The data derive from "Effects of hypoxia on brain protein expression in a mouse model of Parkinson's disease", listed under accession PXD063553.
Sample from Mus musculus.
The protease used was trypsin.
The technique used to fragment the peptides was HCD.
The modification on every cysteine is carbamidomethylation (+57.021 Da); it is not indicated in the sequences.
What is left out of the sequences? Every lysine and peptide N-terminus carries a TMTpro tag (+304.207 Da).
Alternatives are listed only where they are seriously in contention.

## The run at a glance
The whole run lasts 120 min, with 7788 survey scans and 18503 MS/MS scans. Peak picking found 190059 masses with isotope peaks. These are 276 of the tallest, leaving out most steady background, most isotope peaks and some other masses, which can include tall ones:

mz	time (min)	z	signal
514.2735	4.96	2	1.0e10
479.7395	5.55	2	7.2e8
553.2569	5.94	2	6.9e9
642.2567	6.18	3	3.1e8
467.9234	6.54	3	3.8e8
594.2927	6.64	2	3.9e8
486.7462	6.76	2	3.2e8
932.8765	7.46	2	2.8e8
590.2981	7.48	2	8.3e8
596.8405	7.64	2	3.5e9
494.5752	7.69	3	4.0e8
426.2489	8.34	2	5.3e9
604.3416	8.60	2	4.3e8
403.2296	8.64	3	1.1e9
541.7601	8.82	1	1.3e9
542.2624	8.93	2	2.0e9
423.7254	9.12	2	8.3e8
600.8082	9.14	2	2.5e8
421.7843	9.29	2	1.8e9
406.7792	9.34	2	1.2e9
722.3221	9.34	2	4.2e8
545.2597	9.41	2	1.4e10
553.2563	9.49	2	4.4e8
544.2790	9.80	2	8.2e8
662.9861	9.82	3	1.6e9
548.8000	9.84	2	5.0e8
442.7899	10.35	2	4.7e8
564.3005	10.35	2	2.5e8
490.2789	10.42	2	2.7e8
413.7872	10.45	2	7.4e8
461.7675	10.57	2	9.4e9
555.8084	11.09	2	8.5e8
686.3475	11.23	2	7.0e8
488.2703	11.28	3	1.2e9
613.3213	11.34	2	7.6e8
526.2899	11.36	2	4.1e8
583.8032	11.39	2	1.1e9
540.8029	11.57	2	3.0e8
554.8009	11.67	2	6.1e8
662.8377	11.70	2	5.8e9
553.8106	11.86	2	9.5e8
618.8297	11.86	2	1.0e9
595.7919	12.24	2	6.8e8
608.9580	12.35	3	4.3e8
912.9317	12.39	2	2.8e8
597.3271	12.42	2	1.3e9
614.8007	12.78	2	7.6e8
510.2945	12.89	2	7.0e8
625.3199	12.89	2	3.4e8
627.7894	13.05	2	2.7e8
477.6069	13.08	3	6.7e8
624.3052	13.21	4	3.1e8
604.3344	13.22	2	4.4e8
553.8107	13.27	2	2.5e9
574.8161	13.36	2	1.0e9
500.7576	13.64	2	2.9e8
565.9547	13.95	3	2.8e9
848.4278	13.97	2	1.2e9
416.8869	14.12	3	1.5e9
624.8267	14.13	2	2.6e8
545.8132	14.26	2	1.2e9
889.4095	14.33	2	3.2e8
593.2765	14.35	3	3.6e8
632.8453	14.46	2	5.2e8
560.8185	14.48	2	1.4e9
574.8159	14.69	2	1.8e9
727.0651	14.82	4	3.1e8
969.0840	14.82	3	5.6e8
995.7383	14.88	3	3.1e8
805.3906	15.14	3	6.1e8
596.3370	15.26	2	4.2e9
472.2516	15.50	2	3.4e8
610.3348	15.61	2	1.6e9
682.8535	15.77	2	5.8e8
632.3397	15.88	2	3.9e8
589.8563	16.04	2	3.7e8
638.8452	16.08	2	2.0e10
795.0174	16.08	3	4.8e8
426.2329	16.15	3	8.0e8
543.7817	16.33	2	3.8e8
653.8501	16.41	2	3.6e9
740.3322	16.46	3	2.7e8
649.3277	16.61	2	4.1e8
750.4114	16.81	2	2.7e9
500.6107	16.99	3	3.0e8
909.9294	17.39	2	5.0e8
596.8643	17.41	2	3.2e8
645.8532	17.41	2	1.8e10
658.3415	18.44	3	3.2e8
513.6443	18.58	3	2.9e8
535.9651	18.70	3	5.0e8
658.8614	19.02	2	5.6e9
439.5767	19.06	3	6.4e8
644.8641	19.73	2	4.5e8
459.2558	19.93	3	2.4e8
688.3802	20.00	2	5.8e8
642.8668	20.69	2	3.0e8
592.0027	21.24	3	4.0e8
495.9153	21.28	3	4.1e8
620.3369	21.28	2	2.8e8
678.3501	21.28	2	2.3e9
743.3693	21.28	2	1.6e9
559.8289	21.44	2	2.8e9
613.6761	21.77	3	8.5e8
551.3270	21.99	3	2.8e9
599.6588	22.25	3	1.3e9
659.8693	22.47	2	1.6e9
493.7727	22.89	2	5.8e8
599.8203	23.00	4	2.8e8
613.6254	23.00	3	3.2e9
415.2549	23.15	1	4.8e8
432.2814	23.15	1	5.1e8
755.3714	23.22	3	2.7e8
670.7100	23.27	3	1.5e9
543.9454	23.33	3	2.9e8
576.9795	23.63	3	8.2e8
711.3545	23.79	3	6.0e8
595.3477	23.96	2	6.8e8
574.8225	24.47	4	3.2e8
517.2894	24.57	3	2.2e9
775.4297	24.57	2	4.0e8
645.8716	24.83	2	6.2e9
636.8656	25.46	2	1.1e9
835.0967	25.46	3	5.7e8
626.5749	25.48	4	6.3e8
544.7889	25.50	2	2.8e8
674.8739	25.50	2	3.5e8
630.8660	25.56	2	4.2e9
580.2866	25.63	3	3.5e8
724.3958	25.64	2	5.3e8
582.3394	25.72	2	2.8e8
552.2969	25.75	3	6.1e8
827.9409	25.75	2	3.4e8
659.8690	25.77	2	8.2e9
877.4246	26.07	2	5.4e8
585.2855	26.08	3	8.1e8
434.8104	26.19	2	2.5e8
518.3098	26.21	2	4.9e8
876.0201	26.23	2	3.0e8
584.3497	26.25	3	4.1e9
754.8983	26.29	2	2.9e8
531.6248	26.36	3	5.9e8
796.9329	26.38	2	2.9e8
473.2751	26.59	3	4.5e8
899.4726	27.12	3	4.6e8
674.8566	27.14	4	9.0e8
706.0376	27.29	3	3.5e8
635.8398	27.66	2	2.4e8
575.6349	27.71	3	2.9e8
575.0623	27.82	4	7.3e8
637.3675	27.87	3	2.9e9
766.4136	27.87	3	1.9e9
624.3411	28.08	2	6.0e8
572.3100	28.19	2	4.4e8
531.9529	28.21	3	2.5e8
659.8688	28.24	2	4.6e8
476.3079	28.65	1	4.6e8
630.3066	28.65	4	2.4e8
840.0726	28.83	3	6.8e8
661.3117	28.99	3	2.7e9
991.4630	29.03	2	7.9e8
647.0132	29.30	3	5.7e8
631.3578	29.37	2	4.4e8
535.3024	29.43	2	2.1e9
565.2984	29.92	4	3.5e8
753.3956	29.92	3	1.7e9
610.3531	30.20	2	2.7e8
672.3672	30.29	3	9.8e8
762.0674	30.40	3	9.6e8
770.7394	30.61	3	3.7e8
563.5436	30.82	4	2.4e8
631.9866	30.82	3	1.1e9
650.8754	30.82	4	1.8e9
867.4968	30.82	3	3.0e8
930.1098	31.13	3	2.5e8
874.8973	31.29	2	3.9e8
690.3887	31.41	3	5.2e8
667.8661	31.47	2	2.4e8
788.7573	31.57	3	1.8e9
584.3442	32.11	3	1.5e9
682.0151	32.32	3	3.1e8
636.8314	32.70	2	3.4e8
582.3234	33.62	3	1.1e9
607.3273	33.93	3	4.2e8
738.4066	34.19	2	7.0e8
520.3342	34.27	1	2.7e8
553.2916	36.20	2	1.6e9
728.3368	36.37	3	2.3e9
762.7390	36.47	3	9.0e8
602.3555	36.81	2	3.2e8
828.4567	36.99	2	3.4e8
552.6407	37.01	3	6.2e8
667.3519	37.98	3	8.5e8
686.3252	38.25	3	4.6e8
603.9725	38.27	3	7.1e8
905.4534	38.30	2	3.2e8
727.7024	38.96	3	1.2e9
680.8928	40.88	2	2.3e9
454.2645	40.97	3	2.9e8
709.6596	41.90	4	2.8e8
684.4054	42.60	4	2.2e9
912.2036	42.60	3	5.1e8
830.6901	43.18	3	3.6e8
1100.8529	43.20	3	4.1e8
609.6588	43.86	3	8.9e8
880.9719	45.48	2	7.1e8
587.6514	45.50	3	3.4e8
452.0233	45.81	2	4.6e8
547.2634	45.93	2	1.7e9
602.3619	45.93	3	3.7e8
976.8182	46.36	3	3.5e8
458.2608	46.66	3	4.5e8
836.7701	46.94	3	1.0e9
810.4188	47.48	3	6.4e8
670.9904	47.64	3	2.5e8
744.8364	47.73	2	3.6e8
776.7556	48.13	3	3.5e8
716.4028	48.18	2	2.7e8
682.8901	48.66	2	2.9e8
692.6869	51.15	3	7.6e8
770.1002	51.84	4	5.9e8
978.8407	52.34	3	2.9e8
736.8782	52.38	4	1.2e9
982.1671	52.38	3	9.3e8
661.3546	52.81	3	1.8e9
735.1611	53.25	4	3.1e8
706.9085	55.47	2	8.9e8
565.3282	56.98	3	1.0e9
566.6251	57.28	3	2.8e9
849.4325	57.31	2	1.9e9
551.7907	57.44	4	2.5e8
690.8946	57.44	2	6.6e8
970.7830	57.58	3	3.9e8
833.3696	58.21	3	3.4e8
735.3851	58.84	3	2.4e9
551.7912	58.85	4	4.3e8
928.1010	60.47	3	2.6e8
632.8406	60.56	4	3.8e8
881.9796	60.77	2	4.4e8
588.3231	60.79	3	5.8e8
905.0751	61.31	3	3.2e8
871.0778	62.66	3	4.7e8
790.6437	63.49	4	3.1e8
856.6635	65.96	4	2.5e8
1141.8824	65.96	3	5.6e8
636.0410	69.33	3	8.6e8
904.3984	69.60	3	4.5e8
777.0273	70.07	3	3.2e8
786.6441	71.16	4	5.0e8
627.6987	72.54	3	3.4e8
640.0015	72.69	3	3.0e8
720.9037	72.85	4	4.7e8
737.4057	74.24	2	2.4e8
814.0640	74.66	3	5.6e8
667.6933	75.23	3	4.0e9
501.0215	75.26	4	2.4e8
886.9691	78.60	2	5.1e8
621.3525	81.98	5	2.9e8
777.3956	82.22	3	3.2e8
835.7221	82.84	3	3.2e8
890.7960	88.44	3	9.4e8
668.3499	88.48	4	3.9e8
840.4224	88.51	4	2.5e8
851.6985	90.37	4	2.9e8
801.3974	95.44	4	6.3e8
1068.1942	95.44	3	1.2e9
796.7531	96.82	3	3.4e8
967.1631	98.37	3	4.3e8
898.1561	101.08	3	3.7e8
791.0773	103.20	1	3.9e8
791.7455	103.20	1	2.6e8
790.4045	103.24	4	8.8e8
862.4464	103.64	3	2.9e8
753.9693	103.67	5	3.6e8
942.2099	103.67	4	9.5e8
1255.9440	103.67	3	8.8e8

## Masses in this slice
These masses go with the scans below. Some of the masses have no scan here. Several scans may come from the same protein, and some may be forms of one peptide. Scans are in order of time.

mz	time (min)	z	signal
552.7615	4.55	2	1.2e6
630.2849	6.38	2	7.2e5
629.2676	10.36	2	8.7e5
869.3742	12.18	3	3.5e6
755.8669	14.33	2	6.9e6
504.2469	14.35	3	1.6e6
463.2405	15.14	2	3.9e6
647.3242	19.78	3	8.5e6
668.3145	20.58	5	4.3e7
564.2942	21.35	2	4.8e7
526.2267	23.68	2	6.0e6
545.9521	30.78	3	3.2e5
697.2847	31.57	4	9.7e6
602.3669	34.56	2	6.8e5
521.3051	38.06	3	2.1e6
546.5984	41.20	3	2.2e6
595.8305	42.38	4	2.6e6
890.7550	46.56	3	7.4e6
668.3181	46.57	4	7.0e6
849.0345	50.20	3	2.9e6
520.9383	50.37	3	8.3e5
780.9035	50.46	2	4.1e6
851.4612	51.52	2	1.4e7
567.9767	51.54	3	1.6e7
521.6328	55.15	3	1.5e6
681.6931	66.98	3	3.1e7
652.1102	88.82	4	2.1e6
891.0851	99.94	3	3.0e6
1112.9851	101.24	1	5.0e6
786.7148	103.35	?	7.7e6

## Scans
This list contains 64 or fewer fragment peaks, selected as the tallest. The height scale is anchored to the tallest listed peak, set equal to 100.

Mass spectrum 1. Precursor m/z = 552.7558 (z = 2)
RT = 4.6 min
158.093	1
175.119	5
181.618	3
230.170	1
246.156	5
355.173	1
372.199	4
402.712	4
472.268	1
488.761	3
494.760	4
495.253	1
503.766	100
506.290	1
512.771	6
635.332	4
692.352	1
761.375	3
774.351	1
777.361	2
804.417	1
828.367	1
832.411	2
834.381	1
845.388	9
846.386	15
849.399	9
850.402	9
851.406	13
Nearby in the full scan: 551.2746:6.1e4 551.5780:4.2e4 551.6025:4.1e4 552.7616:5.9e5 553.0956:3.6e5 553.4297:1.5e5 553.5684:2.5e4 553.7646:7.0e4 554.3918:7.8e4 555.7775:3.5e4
Candidate: GGSEGS(ph)AR, confident, 99%
Annotation: {"p-H3PO4++": 503.766, "y2": 246.156, "y1": 175.119, "y4-H3PO4": 372.199, "b4": 635.332, "b6-H3PO4": 761.375, "b7-H3PO4": 832.411, "b3": 506.290, "b5": 692.352, "y1-NH3": 158.093}

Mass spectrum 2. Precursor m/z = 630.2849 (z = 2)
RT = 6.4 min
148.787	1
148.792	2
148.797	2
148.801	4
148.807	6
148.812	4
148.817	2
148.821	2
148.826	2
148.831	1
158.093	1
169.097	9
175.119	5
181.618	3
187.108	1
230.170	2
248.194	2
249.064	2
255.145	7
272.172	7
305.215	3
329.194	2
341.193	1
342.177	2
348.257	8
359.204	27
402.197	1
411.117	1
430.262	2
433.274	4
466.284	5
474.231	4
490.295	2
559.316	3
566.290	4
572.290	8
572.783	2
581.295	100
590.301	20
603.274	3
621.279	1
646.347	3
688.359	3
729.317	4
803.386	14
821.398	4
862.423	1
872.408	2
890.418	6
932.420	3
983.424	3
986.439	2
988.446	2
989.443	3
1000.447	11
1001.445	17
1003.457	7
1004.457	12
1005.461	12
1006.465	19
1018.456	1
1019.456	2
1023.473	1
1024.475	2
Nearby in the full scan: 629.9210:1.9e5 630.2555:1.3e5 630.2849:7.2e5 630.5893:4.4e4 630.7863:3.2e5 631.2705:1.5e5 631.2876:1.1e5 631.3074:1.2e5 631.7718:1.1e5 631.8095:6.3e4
Candidate: QGS(ph)EDSPR, confident, 99%
Annotation: {"p-H3PO4++": 581.295, "y3": 359.204, "b5-H3PO4": 803.386, "y2-NH3": 255.145, "y2": 272.172, "b6-H3PO4": 890.418, "y1": 175.119, "b1": 433.274, "y4": 474.231, "y7-H3PO4": 729.317, "y5": 603.274, "b3-H3PO4": 559.316, "whole tag": 305.215, "b4-H3PO4": 688.359, "y3-NH3": 342.177, "b2": 490.295, "p-H2O++": 621.279, "y1-NH3": 158.093, "y3-H2O": 341.193}

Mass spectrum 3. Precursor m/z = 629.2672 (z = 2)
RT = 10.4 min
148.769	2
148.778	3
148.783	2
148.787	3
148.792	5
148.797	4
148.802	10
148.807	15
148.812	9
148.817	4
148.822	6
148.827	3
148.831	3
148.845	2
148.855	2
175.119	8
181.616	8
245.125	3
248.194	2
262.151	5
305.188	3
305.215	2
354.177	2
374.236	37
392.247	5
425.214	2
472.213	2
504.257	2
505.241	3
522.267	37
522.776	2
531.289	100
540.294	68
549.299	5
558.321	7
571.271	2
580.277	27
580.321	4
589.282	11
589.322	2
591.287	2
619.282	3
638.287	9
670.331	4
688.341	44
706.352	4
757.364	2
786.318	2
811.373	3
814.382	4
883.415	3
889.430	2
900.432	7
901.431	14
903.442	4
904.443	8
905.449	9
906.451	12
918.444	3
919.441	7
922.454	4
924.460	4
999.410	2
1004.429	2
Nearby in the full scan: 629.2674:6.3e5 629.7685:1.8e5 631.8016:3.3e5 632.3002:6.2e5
Candidate: S(ph)PS(ph)PYSR, confident, 99%
Annotation: {"y6-H3PO4": 688.341, "y4": 522.267, "p-H3PO4++": 580.277, "b3-H3PO4": 638.287, "y1": 175.119, "y2": 262.151, "y4-NH3": 505.241, "y2-NH3": 245.125, "y4-H2O": 504.257, "whole tag": 305.215, "y5-H3PO4": 591.287, "y6": 786.318, "y3": 425.214, "b1": 472.213}

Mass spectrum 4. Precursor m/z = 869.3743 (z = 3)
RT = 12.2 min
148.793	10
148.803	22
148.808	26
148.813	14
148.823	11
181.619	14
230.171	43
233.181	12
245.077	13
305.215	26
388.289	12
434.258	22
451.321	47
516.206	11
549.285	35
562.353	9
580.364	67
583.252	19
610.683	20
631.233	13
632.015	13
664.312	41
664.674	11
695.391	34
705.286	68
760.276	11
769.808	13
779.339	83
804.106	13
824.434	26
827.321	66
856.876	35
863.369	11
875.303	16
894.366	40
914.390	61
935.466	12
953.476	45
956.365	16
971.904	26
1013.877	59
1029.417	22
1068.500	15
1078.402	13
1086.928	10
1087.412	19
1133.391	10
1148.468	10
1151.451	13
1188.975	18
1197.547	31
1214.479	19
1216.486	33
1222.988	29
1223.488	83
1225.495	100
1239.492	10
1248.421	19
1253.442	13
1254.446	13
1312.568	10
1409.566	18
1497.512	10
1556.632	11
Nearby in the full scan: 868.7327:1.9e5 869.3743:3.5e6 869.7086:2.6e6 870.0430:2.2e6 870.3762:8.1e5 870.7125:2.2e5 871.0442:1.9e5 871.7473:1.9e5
Candidate: EDDDDRDEDEDEEDEK, confident, 99%
Annotation: {"b4": 779.339, "b9++": 705.286, "y2": 580.364, "b11++": 827.321, "y12++": 914.390, "b14++": 1013.877, "y1": 451.321, "y5": 953.476, "b3": 664.312, "b5": 894.366, "b2": 549.285, "y11++": 856.876, "y3": 695.391, "y7": 1197.547, "y13++": 971.904, "whole tag": 305.215, "y4": 824.434, "b1": 434.258, "y14++": 1029.417, "b7++": 583.252, "b9": 1409.566, "b13++": 956.365, "y6": 1068.500, "internal DE": 245.077, "b10++": 769.808, "b15++": 1078.402, "y5-H2O": 935.466, "y10": 1556.632, "internal DRDE": 516.206, "p-H2O+++": 863.369, "y8": 1312.568, "y15++": 1086.928, "b7-NH3": 1148.468, "y2-H2O": 562.353}

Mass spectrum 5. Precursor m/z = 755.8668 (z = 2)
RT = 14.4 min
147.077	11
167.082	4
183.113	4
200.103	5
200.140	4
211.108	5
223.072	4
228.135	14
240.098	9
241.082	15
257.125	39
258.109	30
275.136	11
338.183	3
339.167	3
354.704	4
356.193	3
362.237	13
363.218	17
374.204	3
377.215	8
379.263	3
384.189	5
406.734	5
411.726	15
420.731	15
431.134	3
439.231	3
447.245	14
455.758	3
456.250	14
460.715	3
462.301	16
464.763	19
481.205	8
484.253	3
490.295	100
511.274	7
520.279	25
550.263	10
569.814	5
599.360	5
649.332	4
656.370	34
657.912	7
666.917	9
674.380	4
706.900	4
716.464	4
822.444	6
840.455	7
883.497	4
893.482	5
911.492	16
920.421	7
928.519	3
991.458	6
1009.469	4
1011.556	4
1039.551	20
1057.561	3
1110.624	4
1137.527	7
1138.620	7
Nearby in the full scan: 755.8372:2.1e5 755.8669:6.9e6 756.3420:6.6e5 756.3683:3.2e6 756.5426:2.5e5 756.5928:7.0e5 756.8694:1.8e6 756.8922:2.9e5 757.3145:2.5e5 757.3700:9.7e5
Candidate: GQPS(ph)PSAQVQQ, confident, 98%
Annotation: {"b2": 490.295, "y2-H2O": 257.125, "b4-H3PO4": 656.370, "y2-NH3": 258.109, "b8-H3PO4": 1039.551, "b7-H3PO4": 911.492, "a2": 462.301, "internal QV": 228.135, "b1": 362.237, "y1": 147.077, "y2": 275.136, "b6-H2O": 920.421, "b6-H3PO4": 840.455, "b9-H3PO4": 1138.620, "b8": 1137.527, "b7-H2O": 991.458, "internal AQ": 200.103, "internal PSAQ": 384.189, "b7": 1009.469, "internal QV-CO": 200.140, "y3": 374.204, "y3-H2O": 356.193, "y4-H2O": 484.253}

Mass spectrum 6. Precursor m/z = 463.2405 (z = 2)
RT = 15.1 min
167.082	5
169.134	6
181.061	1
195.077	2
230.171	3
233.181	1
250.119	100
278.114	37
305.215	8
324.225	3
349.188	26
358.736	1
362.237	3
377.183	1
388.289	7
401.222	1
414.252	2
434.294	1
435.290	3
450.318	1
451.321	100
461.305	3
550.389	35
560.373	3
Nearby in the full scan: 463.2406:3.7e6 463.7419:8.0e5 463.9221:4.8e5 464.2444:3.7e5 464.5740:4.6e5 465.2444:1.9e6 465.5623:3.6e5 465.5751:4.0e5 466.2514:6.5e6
Candidate: unknown

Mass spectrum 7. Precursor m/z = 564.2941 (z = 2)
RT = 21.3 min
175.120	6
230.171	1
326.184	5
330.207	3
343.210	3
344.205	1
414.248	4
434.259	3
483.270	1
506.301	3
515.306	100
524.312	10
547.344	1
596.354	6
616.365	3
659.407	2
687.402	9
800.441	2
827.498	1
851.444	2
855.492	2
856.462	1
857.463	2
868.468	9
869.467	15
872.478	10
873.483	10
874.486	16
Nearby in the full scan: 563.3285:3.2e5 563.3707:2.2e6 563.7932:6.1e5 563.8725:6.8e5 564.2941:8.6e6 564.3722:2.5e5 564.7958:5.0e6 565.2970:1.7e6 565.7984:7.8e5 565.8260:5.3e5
Candidate: ELS(ph)APAR, confident, 99%
Annotation: {"p-H3PO4++": 515.306, "b4-H3PO4": 687.402, "y1": 175.120, "y6-H3PO4": 596.354, "y3-NH3": 326.184, "y4": 414.248, "b1": 434.259, "y3": 343.210, "b3-H3PO4": 616.365, "b6-H3PO4": 855.492, "b2": 547.344, "y5-H3PO4": 483.270}

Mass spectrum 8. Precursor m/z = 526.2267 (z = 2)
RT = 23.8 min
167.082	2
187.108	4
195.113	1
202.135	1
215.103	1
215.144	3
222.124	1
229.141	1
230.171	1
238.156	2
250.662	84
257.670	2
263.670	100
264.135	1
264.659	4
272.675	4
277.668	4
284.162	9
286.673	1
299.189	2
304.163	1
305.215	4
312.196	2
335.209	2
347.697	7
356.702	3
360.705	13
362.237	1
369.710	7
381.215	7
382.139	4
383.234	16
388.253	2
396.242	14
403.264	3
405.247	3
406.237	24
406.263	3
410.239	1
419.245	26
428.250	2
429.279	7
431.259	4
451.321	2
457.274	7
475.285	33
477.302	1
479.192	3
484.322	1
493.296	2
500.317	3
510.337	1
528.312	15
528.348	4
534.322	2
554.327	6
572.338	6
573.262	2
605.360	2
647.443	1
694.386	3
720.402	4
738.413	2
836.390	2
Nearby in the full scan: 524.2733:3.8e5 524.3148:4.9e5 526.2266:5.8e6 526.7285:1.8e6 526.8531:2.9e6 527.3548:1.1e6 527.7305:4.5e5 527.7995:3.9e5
Candidate: not identified

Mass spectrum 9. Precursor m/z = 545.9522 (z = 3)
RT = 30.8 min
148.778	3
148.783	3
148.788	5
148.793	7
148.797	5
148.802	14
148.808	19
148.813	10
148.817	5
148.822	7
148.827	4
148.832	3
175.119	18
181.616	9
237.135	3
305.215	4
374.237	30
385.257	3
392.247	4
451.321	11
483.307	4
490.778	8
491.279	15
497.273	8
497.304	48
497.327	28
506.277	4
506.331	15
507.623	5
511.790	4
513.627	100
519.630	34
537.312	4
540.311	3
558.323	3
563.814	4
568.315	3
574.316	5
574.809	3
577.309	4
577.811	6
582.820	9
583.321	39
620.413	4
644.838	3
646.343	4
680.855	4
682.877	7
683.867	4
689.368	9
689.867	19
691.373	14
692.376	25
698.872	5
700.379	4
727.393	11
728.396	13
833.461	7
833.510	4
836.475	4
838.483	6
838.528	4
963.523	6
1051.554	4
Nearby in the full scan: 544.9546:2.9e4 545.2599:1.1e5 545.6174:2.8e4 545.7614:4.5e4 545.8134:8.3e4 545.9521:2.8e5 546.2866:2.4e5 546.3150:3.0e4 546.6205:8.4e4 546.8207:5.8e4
Candidate: S(ph)PSPRPNMPIR, tentative, 50%; else SPS(ph)PRPNMPIR, tentative, 40%
Annotation for the first candidate: {"y1": 175.119, "y6": 727.393, "y10++": 582.820, "y8++": 490.778, "y8-NH3": 963.523, "whole tag": 305.215, "b7-H3PO4++": 511.790, "b8-H3PO4++": 577.309, "b3-H3PO4": 558.323, "y3": 385.257}

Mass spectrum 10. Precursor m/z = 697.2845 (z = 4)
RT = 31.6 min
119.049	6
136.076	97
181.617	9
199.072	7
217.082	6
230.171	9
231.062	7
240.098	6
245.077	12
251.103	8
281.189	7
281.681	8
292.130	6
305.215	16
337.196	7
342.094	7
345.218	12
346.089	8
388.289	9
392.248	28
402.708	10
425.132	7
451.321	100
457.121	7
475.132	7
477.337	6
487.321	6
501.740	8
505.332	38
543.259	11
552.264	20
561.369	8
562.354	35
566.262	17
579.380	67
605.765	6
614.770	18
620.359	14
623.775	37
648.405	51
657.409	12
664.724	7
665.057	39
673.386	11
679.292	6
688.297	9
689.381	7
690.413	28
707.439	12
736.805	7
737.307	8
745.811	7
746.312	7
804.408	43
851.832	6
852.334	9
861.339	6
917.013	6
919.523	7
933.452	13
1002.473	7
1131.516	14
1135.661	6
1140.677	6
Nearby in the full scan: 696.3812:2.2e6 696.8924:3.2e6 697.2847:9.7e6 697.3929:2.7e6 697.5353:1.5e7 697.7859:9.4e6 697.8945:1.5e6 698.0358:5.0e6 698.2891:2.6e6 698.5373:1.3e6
Candidate: SLDS(ph)DES(ph)EDEDDDYQQK, leaning, 75%; else SLDS(ph)DESEDEDDDY(ph)QQK, doubtful, 25%
Annotation for the first candidate: {"y1": 451.321, "imm(Y)": 136.076, "y2": 579.380, "b5-H3PO4": 804.408, "b2": 505.332, "y2-NH3": 562.354, "b1": 392.248, "y3-NH3": 690.413, "whole tag": 305.215, "b3": 620.359, "b6-H3PO4": 933.452, "y3": 707.439, "internal DE": 245.077, "y2-NH3++": 281.681, "internal DDD": 346.089, "y2-H2O": 561.369, "b4-H3PO4": 689.381, "internal DD": 231.062, "internal DEDD": 475.132, "internal YQ": 292.130, "internal DE-CO": 217.082, "b2-H2O": 487.321, "a2": 477.337}

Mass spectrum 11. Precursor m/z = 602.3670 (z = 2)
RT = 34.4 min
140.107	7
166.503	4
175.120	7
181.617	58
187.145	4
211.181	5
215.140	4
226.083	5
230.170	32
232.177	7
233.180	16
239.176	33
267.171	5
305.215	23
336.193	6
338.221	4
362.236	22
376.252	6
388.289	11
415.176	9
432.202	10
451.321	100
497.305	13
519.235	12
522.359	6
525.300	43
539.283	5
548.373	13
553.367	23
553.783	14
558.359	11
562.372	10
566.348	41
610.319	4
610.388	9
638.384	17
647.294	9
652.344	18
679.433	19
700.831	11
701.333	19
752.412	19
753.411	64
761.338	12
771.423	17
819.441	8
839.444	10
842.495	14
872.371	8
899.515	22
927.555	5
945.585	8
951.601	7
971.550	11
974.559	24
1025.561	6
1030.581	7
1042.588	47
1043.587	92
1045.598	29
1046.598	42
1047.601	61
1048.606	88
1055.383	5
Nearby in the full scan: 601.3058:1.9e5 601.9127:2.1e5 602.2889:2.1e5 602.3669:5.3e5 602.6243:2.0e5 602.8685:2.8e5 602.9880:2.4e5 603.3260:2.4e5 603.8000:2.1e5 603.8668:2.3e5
Candidate: unassigned

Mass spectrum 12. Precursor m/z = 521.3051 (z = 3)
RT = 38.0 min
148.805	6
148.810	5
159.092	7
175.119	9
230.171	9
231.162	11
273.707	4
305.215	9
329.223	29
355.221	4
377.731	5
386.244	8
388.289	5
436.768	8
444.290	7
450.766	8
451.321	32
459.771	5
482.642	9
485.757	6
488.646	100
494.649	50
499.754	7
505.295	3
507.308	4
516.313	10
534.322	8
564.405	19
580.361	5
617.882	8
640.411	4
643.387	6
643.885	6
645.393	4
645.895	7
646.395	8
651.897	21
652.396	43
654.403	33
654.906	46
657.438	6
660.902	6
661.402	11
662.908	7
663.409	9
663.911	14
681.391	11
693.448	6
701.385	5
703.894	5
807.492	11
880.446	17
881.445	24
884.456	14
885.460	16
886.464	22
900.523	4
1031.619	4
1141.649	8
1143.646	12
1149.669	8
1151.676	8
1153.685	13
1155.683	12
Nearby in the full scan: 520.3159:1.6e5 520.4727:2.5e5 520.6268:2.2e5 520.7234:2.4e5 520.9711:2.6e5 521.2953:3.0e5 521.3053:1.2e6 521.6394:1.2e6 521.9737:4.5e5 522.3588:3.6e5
Candidate: RLT(ph)NELK, confident, 99%
Annotation: {"p-H3PO4+++": 488.646, "y1": 451.321, "b3-H3PO4++": 329.223, "y2": 564.405, "b1++": 231.162, "y4": 807.492, "whole tag": 305.215, "b5-H3PO4++": 450.766, "b4-H3PO4++": 386.244, "b5++": 499.754, "y3": 693.448, "b3-H3PO4": 657.438, "b5-H3PO4": 900.523, "b6-H3PO4++": 507.308}

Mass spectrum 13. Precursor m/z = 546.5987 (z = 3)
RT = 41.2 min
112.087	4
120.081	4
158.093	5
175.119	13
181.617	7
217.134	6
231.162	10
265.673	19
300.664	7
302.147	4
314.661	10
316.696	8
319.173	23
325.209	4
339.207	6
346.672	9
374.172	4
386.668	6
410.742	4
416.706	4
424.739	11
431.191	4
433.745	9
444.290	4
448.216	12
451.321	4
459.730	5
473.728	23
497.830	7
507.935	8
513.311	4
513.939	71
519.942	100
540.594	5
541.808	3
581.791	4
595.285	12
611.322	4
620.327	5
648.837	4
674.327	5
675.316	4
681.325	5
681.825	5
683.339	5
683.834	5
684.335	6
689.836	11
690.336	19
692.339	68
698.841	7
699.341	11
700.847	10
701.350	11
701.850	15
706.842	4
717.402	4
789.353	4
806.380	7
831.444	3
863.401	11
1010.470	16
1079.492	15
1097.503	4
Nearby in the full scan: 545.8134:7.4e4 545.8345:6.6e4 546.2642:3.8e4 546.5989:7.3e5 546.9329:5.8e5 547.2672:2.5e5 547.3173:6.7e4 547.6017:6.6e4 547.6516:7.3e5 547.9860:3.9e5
Candidate: RS(ph)FGNPFEGSR, confident, 99%
Annotation: {"p-H3PO4+++": 513.939, "y6": 692.339, "y3": 319.173, "b5++": 473.728, "b2-H3PO4++": 265.673, "y9": 1010.470, "y10-H3PO4": 1079.492, "y1": 175.119, "y4": 448.216, "y5": 595.285, "y8": 863.401, "b5-H3PO4++": 424.739, "b2++": 314.661, "b1++": 231.162, "y6++": 346.672, "y7": 806.380, "b3-H3PO4++": 339.207, "p-H2O+++": 540.594, "y1-NH3": 158.093, "y6-H2O": 674.327, "internal PFE": 374.172, "b4++": 416.706, "b8-H3PO4++": 611.322, "imm(R-NH3)": 112.087, "y7-NH3": 789.353, "y3-NH3": 302.147, "imm(F)": 120.081, "y4-NH3": 431.191, "y6-NH3": 675.316}

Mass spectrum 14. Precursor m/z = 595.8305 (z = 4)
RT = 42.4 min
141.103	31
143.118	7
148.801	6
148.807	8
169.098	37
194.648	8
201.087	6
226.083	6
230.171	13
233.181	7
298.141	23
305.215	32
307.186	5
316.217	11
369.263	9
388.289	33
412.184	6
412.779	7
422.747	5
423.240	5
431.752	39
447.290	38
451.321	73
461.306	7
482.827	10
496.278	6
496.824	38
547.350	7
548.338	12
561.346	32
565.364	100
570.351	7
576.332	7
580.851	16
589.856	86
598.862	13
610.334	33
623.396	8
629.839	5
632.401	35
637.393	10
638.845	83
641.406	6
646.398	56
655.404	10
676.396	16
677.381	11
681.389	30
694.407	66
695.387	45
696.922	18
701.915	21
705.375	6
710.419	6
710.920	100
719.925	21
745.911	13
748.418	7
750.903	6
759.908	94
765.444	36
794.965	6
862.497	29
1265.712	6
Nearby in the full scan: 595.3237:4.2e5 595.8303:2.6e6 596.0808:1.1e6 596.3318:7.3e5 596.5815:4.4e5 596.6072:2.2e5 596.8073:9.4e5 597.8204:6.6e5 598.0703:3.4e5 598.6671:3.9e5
Candidate: KSS(ph)VEGLEPAENK, fairly confident, 95%; else KS(ph)SVEGLEPAENK, doubtful, 5%
Annotation for the first candidate: {"y2": 565.364, "b8-H3PO4++": 710.920, "b8++": 759.908, "b6-H3PO4++": 589.856, "b6++": 638.845, "y1": 451.321, "y3": 694.407, "b7-H3PO4++": 646.398, "b7++": 695.387, "y5++": 431.752, "b4-H3PO4++": 496.824, "b3-H3PO4++": 447.290, "internal PA": 169.098, "y4": 765.444, "b5++": 610.334, "b5-H3PO4++": 561.346, "whole tag": 305.215, "internal PA-CO": 141.103, "y5": 862.497, "internal EPA": 298.141, "y3-H2O": 676.396, "y2-NH3": 548.338, "y3-NH3": 677.381, "b1++": 369.263, "y4-NH3": 748.418, "b2++": 412.779, "y2-H2O": 547.350, "internal AE": 201.087, "b10-H3PO4++": 794.965, "internal PAEN": 412.184, "b3++": 496.278, "b8-H2O++": 750.903, "y5-NH3++": 423.240, "y5-H2O++": 422.747, "b6-H2O++": 629.839}

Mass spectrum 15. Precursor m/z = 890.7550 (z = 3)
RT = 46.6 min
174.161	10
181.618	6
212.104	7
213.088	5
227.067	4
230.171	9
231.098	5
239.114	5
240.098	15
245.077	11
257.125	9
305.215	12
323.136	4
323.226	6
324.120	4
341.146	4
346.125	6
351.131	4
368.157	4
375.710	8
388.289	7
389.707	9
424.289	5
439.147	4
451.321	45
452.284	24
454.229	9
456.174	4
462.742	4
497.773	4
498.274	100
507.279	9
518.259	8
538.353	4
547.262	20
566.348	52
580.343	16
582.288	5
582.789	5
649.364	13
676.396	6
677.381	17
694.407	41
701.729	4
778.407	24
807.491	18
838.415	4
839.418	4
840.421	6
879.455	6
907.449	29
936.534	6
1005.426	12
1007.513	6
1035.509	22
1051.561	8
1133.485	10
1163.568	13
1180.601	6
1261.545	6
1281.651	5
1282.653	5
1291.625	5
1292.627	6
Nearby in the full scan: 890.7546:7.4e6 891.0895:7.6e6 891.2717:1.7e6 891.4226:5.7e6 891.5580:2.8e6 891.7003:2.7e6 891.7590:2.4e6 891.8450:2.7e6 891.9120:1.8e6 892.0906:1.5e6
Candidate: FQS(ph)EEQQQTEDELQDK, confident, 99%
Annotation: {"y2": 566.348, "y1": 451.321, "y3": 694.407, "b5-H3PO4": 907.449, "b4-H3PO4": 778.407, "b1": 452.284, "b6-H3PO4": 1035.509, "y4": 807.491, "y3-NH3": 677.381, "b2": 580.343, "b7-H3PO4": 1163.568, "b3-H3PO4": 649.364, "whole tag": 305.215, "b5": 1005.426, "internal ED": 245.077, "b6": 1133.485, "internal QQ": 257.125, "y6": 1051.561, "y3-H2O": 676.396, "y5": 936.534, "b8-H3PO4 13C": 1292.627, "y7": 1180.601, "b7": 1261.545, "internal TED": 346.125, "y7-NH3++ 13C": 582.789, "y7-NH3++": 582.288, "y8 13C": 1282.653, "internal TE": 231.098, "b8-H3PO4": 1291.625, "y8": 1281.651, "internal TE-H2O": 213.088, "a1": 424.289, "internal ED-H2O": 227.067}

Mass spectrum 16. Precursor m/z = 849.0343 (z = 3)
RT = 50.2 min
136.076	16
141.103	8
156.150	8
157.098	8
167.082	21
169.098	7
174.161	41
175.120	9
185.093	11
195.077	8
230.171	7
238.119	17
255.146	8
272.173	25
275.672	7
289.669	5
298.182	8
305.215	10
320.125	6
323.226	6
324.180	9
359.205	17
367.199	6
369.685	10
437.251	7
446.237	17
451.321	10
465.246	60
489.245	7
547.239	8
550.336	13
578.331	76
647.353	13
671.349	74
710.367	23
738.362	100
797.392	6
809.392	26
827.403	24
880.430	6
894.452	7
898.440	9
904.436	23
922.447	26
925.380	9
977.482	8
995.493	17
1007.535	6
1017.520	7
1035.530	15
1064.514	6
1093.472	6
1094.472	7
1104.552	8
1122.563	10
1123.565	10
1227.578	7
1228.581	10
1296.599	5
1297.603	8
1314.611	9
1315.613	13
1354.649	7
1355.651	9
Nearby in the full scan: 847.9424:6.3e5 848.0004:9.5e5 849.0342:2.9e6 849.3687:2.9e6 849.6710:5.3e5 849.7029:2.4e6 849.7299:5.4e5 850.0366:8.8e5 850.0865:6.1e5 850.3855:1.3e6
Candidate: CICPSLSYS(ph)PASS(ph)PQSSPR, fairly confident, 85%; else CICPSLSYS(ph)PAS(ph)SPQSSPR, doubtful, 15%
Annotation for the first candidate: {"b3": 738.362, "b2": 578.331, "y6": 671.349, "b1": 465.246, "b5": 922.447, "y2": 272.173, "y8-H3PO4": 827.403, "b5-H2O": 904.436, "a3": 710.367, "internal PS-H2O": 167.082, "y10-H3PO4": 995.493, "y3": 359.205, "y4": 446.237, "imm(Y)": 136.076, "b6": 1035.530, "a2": 550.336, "internal PS": 185.093, "b7 13C": 1123.565, "b7": 1122.563, "whole tag": 305.215, "b9-H3PO4 13C": 1355.651, "y8": 925.380, "y9-H3PO4": 898.440, "y1": 175.120, "internal PS-CO": 157.098, "y10++": 547.239, "b7-H2O": 1104.552, "internal PA-CO": 141.103, "y2-NH3": 255.146, "internal PA": 169.098, "a5": 894.452, "b9-H3PO4": 1354.649, "a1": 437.251, "b6-H2O": 1017.520, "y10 13C": 1094.472, "y10": 1093.472, "a6": 1007.535}

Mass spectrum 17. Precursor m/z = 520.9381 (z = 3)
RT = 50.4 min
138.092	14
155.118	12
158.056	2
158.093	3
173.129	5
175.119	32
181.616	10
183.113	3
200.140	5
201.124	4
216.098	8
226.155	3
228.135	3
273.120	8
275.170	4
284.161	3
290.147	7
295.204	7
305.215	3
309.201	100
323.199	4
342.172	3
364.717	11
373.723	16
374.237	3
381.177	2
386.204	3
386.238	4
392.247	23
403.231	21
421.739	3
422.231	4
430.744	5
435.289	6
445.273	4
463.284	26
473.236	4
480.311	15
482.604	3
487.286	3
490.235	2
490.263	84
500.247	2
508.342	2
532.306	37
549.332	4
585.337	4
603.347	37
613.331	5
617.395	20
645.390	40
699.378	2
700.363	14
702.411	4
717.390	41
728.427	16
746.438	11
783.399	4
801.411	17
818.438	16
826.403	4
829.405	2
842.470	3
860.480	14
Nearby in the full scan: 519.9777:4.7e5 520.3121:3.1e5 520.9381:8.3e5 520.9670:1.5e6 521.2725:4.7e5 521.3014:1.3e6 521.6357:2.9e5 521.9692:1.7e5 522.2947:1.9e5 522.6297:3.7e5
Candidate: SAS(ph)ITNLSLDR, confident, 99%
Annotation: {"y4": 490.263, "y6": 717.390, "b4-H3PO4": 645.390, "y5": 603.347, "b3-H3PO4": 532.306, "y1": 175.119, "b2": 463.284, "b1": 392.247, "y3": 403.231, "y7-NH3": 801.411, "y7": 818.438, "y6-NH3": 700.363, "b6-H3PO4": 860.480, "b5-H3PO4": 746.438, "internal TN": 216.098, "y2-NH3": 273.120, "y2": 290.147, "a2": 435.289, "internal NL-CO": 200.140, "internal LS-CO": 173.129, "y4-NH3": 473.236, "b2-H2O": 445.273, "y5-H2O": 585.337, "b5-H2O": 826.403, "internal LS": 201.124, "y1-NH3": 158.093, "internal LS-H2O": 183.113, "internal NL": 228.135, "y3-NH3": 386.204, "whole tag": 305.215, "y6-H2O": 699.378}

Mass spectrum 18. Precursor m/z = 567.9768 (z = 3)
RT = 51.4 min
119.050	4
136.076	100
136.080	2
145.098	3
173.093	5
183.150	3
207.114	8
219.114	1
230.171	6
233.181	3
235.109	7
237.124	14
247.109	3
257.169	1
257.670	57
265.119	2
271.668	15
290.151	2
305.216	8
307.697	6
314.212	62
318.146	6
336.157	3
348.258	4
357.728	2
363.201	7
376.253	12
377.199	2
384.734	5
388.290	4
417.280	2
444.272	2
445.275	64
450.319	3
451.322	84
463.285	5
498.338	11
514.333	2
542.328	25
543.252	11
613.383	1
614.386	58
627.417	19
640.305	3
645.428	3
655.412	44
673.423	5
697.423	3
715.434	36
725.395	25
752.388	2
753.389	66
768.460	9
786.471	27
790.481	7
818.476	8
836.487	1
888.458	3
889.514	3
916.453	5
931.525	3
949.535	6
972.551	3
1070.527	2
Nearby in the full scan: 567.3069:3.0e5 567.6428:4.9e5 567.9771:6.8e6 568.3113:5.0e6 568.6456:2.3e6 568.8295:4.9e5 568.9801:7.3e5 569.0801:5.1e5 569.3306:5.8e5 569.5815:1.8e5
Candidate: AS(ph)PLYATYK, confident, 99%
Annotation: {"imm(Y)": 136.076, "y1": 451.322, "b4": 753.389, "b2-H3PO4": 445.275, "y2": 614.386, "b4-H3PO4": 655.412, "y3": 715.434, "y4": 786.471, "a4": 725.395, "b3-H3PO4": 542.328, "internal TY-CO": 237.124, "b1": 376.253, "b2": 543.252, "y4-H2O": 768.460, "internal YA-CO": 207.114, "b5-H3PO4": 818.476, "whole tag": 305.216, "internal YA": 235.109, "y2++": 307.697, "y5": 949.535, "internal YAT-H2O": 318.146, "y4-H2O++": 384.734, "b5": 916.453, "internal AT": 173.093, "a1": 348.258, "y5-H2O": 931.525, "b3": 640.305, "internal AT-CO": 145.098, "internal YAT": 336.157, "internal TY-H2O": 247.109, "b6-H3PO4": 889.514, "a5": 888.458, "y3-H2O": 697.423, "b7-H2O": 1070.527, "internal TY": 265.119}

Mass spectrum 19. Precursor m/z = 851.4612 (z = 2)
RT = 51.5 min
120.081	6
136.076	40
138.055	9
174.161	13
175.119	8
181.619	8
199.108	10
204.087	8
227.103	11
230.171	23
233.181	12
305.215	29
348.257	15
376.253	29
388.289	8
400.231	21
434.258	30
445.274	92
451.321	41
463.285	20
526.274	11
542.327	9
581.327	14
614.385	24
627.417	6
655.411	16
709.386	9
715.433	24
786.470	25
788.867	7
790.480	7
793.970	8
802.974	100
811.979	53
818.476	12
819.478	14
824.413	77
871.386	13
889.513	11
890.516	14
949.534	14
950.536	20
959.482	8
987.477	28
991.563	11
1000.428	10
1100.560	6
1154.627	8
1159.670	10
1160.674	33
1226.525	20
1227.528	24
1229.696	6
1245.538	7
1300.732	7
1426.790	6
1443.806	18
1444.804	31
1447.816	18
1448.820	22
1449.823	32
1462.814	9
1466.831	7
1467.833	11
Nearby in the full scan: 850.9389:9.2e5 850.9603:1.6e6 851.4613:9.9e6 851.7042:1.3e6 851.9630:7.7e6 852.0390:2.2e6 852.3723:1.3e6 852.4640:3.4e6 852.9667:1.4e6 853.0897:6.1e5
Same neutral mass as scan 18, at another charge and at about the same time. Recurring here: scan 18's b1, y1, y2, y3, y4 and y5.
Candidate: AS(ph)PLYATYK, confident, 99%
Annotation: {"b2-H3PO4": 445.274, "y1": 451.321, "imm(Y)": 136.076, "b1": 376.253, "whole tag": 305.215, "y4": 786.470, "y3": 715.433, "y2": 614.385, "b4-H3PO4": 655.411, "a1": 348.257, "y5": 949.534, "b5-H3PO4": 818.476, "b6-H3PO4": 889.513, "y7": 1159.670, "b3-H3PO4": 542.327}

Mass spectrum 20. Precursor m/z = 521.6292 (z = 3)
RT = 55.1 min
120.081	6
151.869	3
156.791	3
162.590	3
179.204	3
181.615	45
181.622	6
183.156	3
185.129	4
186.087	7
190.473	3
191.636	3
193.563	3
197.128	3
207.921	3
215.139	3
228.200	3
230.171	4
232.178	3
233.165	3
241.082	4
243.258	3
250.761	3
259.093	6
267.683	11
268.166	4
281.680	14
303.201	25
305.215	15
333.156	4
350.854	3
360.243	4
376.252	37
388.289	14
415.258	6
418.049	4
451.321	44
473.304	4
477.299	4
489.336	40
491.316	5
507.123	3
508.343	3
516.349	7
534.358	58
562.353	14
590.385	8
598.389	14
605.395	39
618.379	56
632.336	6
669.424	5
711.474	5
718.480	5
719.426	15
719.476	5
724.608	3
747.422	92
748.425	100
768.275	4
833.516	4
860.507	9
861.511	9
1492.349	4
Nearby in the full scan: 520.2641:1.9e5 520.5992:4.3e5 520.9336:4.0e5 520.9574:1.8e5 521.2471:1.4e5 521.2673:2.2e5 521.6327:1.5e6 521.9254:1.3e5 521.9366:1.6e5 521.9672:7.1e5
Candidate: ALEELAT(ph)K, confident, 99%
Annotation: {"b4": 747.422, "y2-H3PO4": 534.358, "b3": 618.379, "y1": 451.321, "b2": 489.336, "y3-H3PO4": 605.395, "b1": 376.252, "y3-H3PO4++": 303.201, "whole tag": 305.215, "a4": 719.426, "y2-H3PO4++": 267.683, "b5 13C": 861.511, "b5": 860.507, "a3": 590.385, "y2": 632.336, "internal EE": 259.093, "y4-H3PO4": 718.480, "internal EE-H2O": 241.082, "internal LA": 185.129}

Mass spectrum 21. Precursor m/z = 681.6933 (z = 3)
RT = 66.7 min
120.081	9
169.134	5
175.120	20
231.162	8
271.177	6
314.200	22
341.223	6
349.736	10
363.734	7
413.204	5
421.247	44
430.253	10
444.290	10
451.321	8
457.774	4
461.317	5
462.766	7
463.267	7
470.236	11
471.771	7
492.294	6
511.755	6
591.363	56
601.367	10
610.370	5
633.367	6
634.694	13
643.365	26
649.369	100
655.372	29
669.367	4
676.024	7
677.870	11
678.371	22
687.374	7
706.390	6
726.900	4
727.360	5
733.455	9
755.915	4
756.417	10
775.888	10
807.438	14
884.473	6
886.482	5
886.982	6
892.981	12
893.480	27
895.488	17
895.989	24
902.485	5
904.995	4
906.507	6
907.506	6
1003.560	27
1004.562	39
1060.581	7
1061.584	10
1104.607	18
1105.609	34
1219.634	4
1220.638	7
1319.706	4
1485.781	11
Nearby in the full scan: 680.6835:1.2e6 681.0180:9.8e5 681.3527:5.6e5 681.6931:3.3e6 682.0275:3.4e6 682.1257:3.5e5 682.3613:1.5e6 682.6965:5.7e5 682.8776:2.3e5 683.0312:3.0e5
Candidate: RPS(ph)VDTPVTDVGFLR, confident, 99%
Annotation: {"y5": 591.363, "b5-H3PO4++": 421.247, "y9": 1003.560, "b3-H3PO4++": 314.200, "y1": 175.120, "y10": 1104.607, "y7": 807.438, "b10-H3PO4++": 677.870, "b5++": 470.236, "imm(F)": 120.081, "b1++": 231.162, "b4-H3PO4++": 363.734, "b6-H3PO4++": 471.771, "p-NH3+++": 676.024, "y6": 706.390, "y4": 492.294, "b6-H2O++": 511.755, "y2-NH3": 271.177, "y8 13C": 907.506, "y8": 906.507, "b1": 461.317, "internal VDTP": 413.204, "b12-H3PO4++": 755.915, "y11": 1219.634}

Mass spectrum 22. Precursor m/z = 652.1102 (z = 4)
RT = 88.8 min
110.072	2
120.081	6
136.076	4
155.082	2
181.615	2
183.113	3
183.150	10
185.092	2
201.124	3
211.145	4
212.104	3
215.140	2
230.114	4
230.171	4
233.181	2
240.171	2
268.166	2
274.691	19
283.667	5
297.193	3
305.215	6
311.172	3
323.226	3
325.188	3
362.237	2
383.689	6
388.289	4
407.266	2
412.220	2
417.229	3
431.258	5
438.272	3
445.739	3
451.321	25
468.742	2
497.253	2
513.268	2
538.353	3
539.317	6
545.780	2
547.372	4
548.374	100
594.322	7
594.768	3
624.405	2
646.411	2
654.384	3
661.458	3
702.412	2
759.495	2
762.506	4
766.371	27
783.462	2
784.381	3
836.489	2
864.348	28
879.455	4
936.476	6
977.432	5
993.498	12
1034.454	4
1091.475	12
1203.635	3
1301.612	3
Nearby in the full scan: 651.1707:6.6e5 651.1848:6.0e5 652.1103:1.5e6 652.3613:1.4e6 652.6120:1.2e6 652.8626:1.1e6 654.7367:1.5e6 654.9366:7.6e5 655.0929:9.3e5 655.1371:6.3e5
Candidate: GS(ph)YGDLGGPIITTQVTIPK, confident, 99%
Annotation: {"y2": 548.374, "b5": 864.348, "b5-H3PO4": 766.371, "y1": 451.321, "y2++": 274.691, "b8-H3PO4": 993.498, "b8": 1091.475, "internal PI-CO": 183.150, "b3-H3PO4": 594.322, "whole tag": 305.215, "b7-H3PO4": 936.476, "b6": 977.432, "b2-H3PO4": 431.258, "internal PI": 211.145, "b7": 1034.454, "b6-H3PO4": 879.455, "y4": 762.506, "imm(Y)": 136.076, "internal TQ": 230.114, "y3": 661.458, "internal LGGP": 325.188, "b10": 1301.612, "internal GGP": 212.104, "internal VT-H2O": 183.113, "b10-H3PO4": 1203.635, "internal PIITTQ": 654.384, "internal VT": 201.124, "internal GPI": 268.166, "b1": 362.237, "internal GP": 155.082, "internal IT": 215.140}

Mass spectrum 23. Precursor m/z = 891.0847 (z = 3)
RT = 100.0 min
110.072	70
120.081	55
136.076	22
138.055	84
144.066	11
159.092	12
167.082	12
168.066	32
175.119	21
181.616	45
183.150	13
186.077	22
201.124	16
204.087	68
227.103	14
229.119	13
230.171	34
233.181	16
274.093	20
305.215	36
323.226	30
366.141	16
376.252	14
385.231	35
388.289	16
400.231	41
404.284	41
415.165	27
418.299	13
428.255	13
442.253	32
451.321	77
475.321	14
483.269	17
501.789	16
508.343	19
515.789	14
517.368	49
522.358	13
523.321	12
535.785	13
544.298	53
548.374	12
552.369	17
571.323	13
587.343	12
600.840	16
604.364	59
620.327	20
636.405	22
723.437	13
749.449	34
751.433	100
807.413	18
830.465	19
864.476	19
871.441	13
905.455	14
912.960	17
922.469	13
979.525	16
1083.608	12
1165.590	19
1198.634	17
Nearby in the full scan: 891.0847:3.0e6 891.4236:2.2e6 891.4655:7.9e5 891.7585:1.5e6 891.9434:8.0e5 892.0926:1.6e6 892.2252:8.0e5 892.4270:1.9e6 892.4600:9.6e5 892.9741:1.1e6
Candidate: unknown

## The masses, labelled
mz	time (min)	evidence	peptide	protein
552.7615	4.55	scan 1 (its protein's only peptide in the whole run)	GGSEGS(ph)AR	Pld2 (rests on one peptide)
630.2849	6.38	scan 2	QGS(ph)EDSPR	Camkk2
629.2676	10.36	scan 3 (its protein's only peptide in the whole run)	S(ph)PS(ph)PYSR	Cdk12 (or a close relative) (rests on one peptide)
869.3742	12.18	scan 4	EDDDDRDEDEDEEDEK	Calr
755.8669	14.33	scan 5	GQPS(ph)PSAQVQQ	Mapk10
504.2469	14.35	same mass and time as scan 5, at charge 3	GQPS(ph)PSAQVQQ	Mapk10
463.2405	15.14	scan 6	not assigned	-
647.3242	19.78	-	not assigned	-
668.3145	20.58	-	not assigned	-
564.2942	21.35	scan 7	ELS(ph)APAR	Iscu
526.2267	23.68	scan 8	not assigned	-
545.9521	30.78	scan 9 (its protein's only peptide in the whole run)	S(ph)PSPRPNMPIR (site uncertain)	Ythdc2 (rests on one peptide)
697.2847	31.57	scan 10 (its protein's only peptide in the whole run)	SLDS(ph)DES(ph)EDEDDDYQQK (site uncertain)	Pdap1 (rests on one peptide)
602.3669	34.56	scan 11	not assigned	-
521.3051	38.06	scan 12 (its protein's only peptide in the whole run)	RLT(ph)NELK	Tpm1 (rests on one peptide)
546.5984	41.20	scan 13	RS(ph)FGNPFEGSR	Camkk2 (or a close relative)
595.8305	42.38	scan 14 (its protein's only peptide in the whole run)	KSS(ph)VEGLEPAENK (site uncertain)	Srp14 (rests on one peptide)
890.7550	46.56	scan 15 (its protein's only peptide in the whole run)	FQS(ph)EEQQQTEDELQDK	CSN2 of Bos taurus, a contaminant (rests on one peptide)
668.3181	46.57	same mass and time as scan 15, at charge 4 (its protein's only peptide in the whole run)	FQS(ph)EEQQQTEDELQDK	CSN2 of Bos taurus, a contaminant (rests on one peptide)
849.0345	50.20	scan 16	CICPSLSYS(ph)PASS(ph)PQSSPR (site uncertain)	Camkk2 (or a close relative)
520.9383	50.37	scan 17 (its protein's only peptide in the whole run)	SAS(ph)ITNLSLDR	Pikfyve (rests on one peptide)
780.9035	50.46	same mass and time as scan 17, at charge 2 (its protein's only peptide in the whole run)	SAS(ph)ITNLSLDR	Pikfyve (rests on one peptide)
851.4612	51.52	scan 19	AS(ph)PLYATYK	Begain
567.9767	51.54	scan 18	AS(ph)PLYATYK	Begain
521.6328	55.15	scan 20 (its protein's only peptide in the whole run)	ALEELAT(ph)K	Tppp3 (rests on one peptide)
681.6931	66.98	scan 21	RPS(ph)VDTPVTDVGFLR	Begain
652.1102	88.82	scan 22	GS(ph)YGDLGGPIITTQVTIPK	Hnrnpk
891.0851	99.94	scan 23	not assigned	-
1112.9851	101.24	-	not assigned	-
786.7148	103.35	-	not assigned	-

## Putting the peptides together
- Scans 2, 13 and 16: 3 peptides of Isoform 2 of Calcium/calmodulin-dependent protein kinase kinase 2 (Camkk2, Q8C078-2). These scans cover residues 121-139, 494-504 and 520-527 of its 541 residues. 2 of the peptides could also come from a close relative.
- Scans 18, 19 and 21: 2 peptides of Brain-enriched guanylate kinase-associated protein (Begain, Q68EF6). These scans cover residues 244-258 and 472-480 of its 600 residues.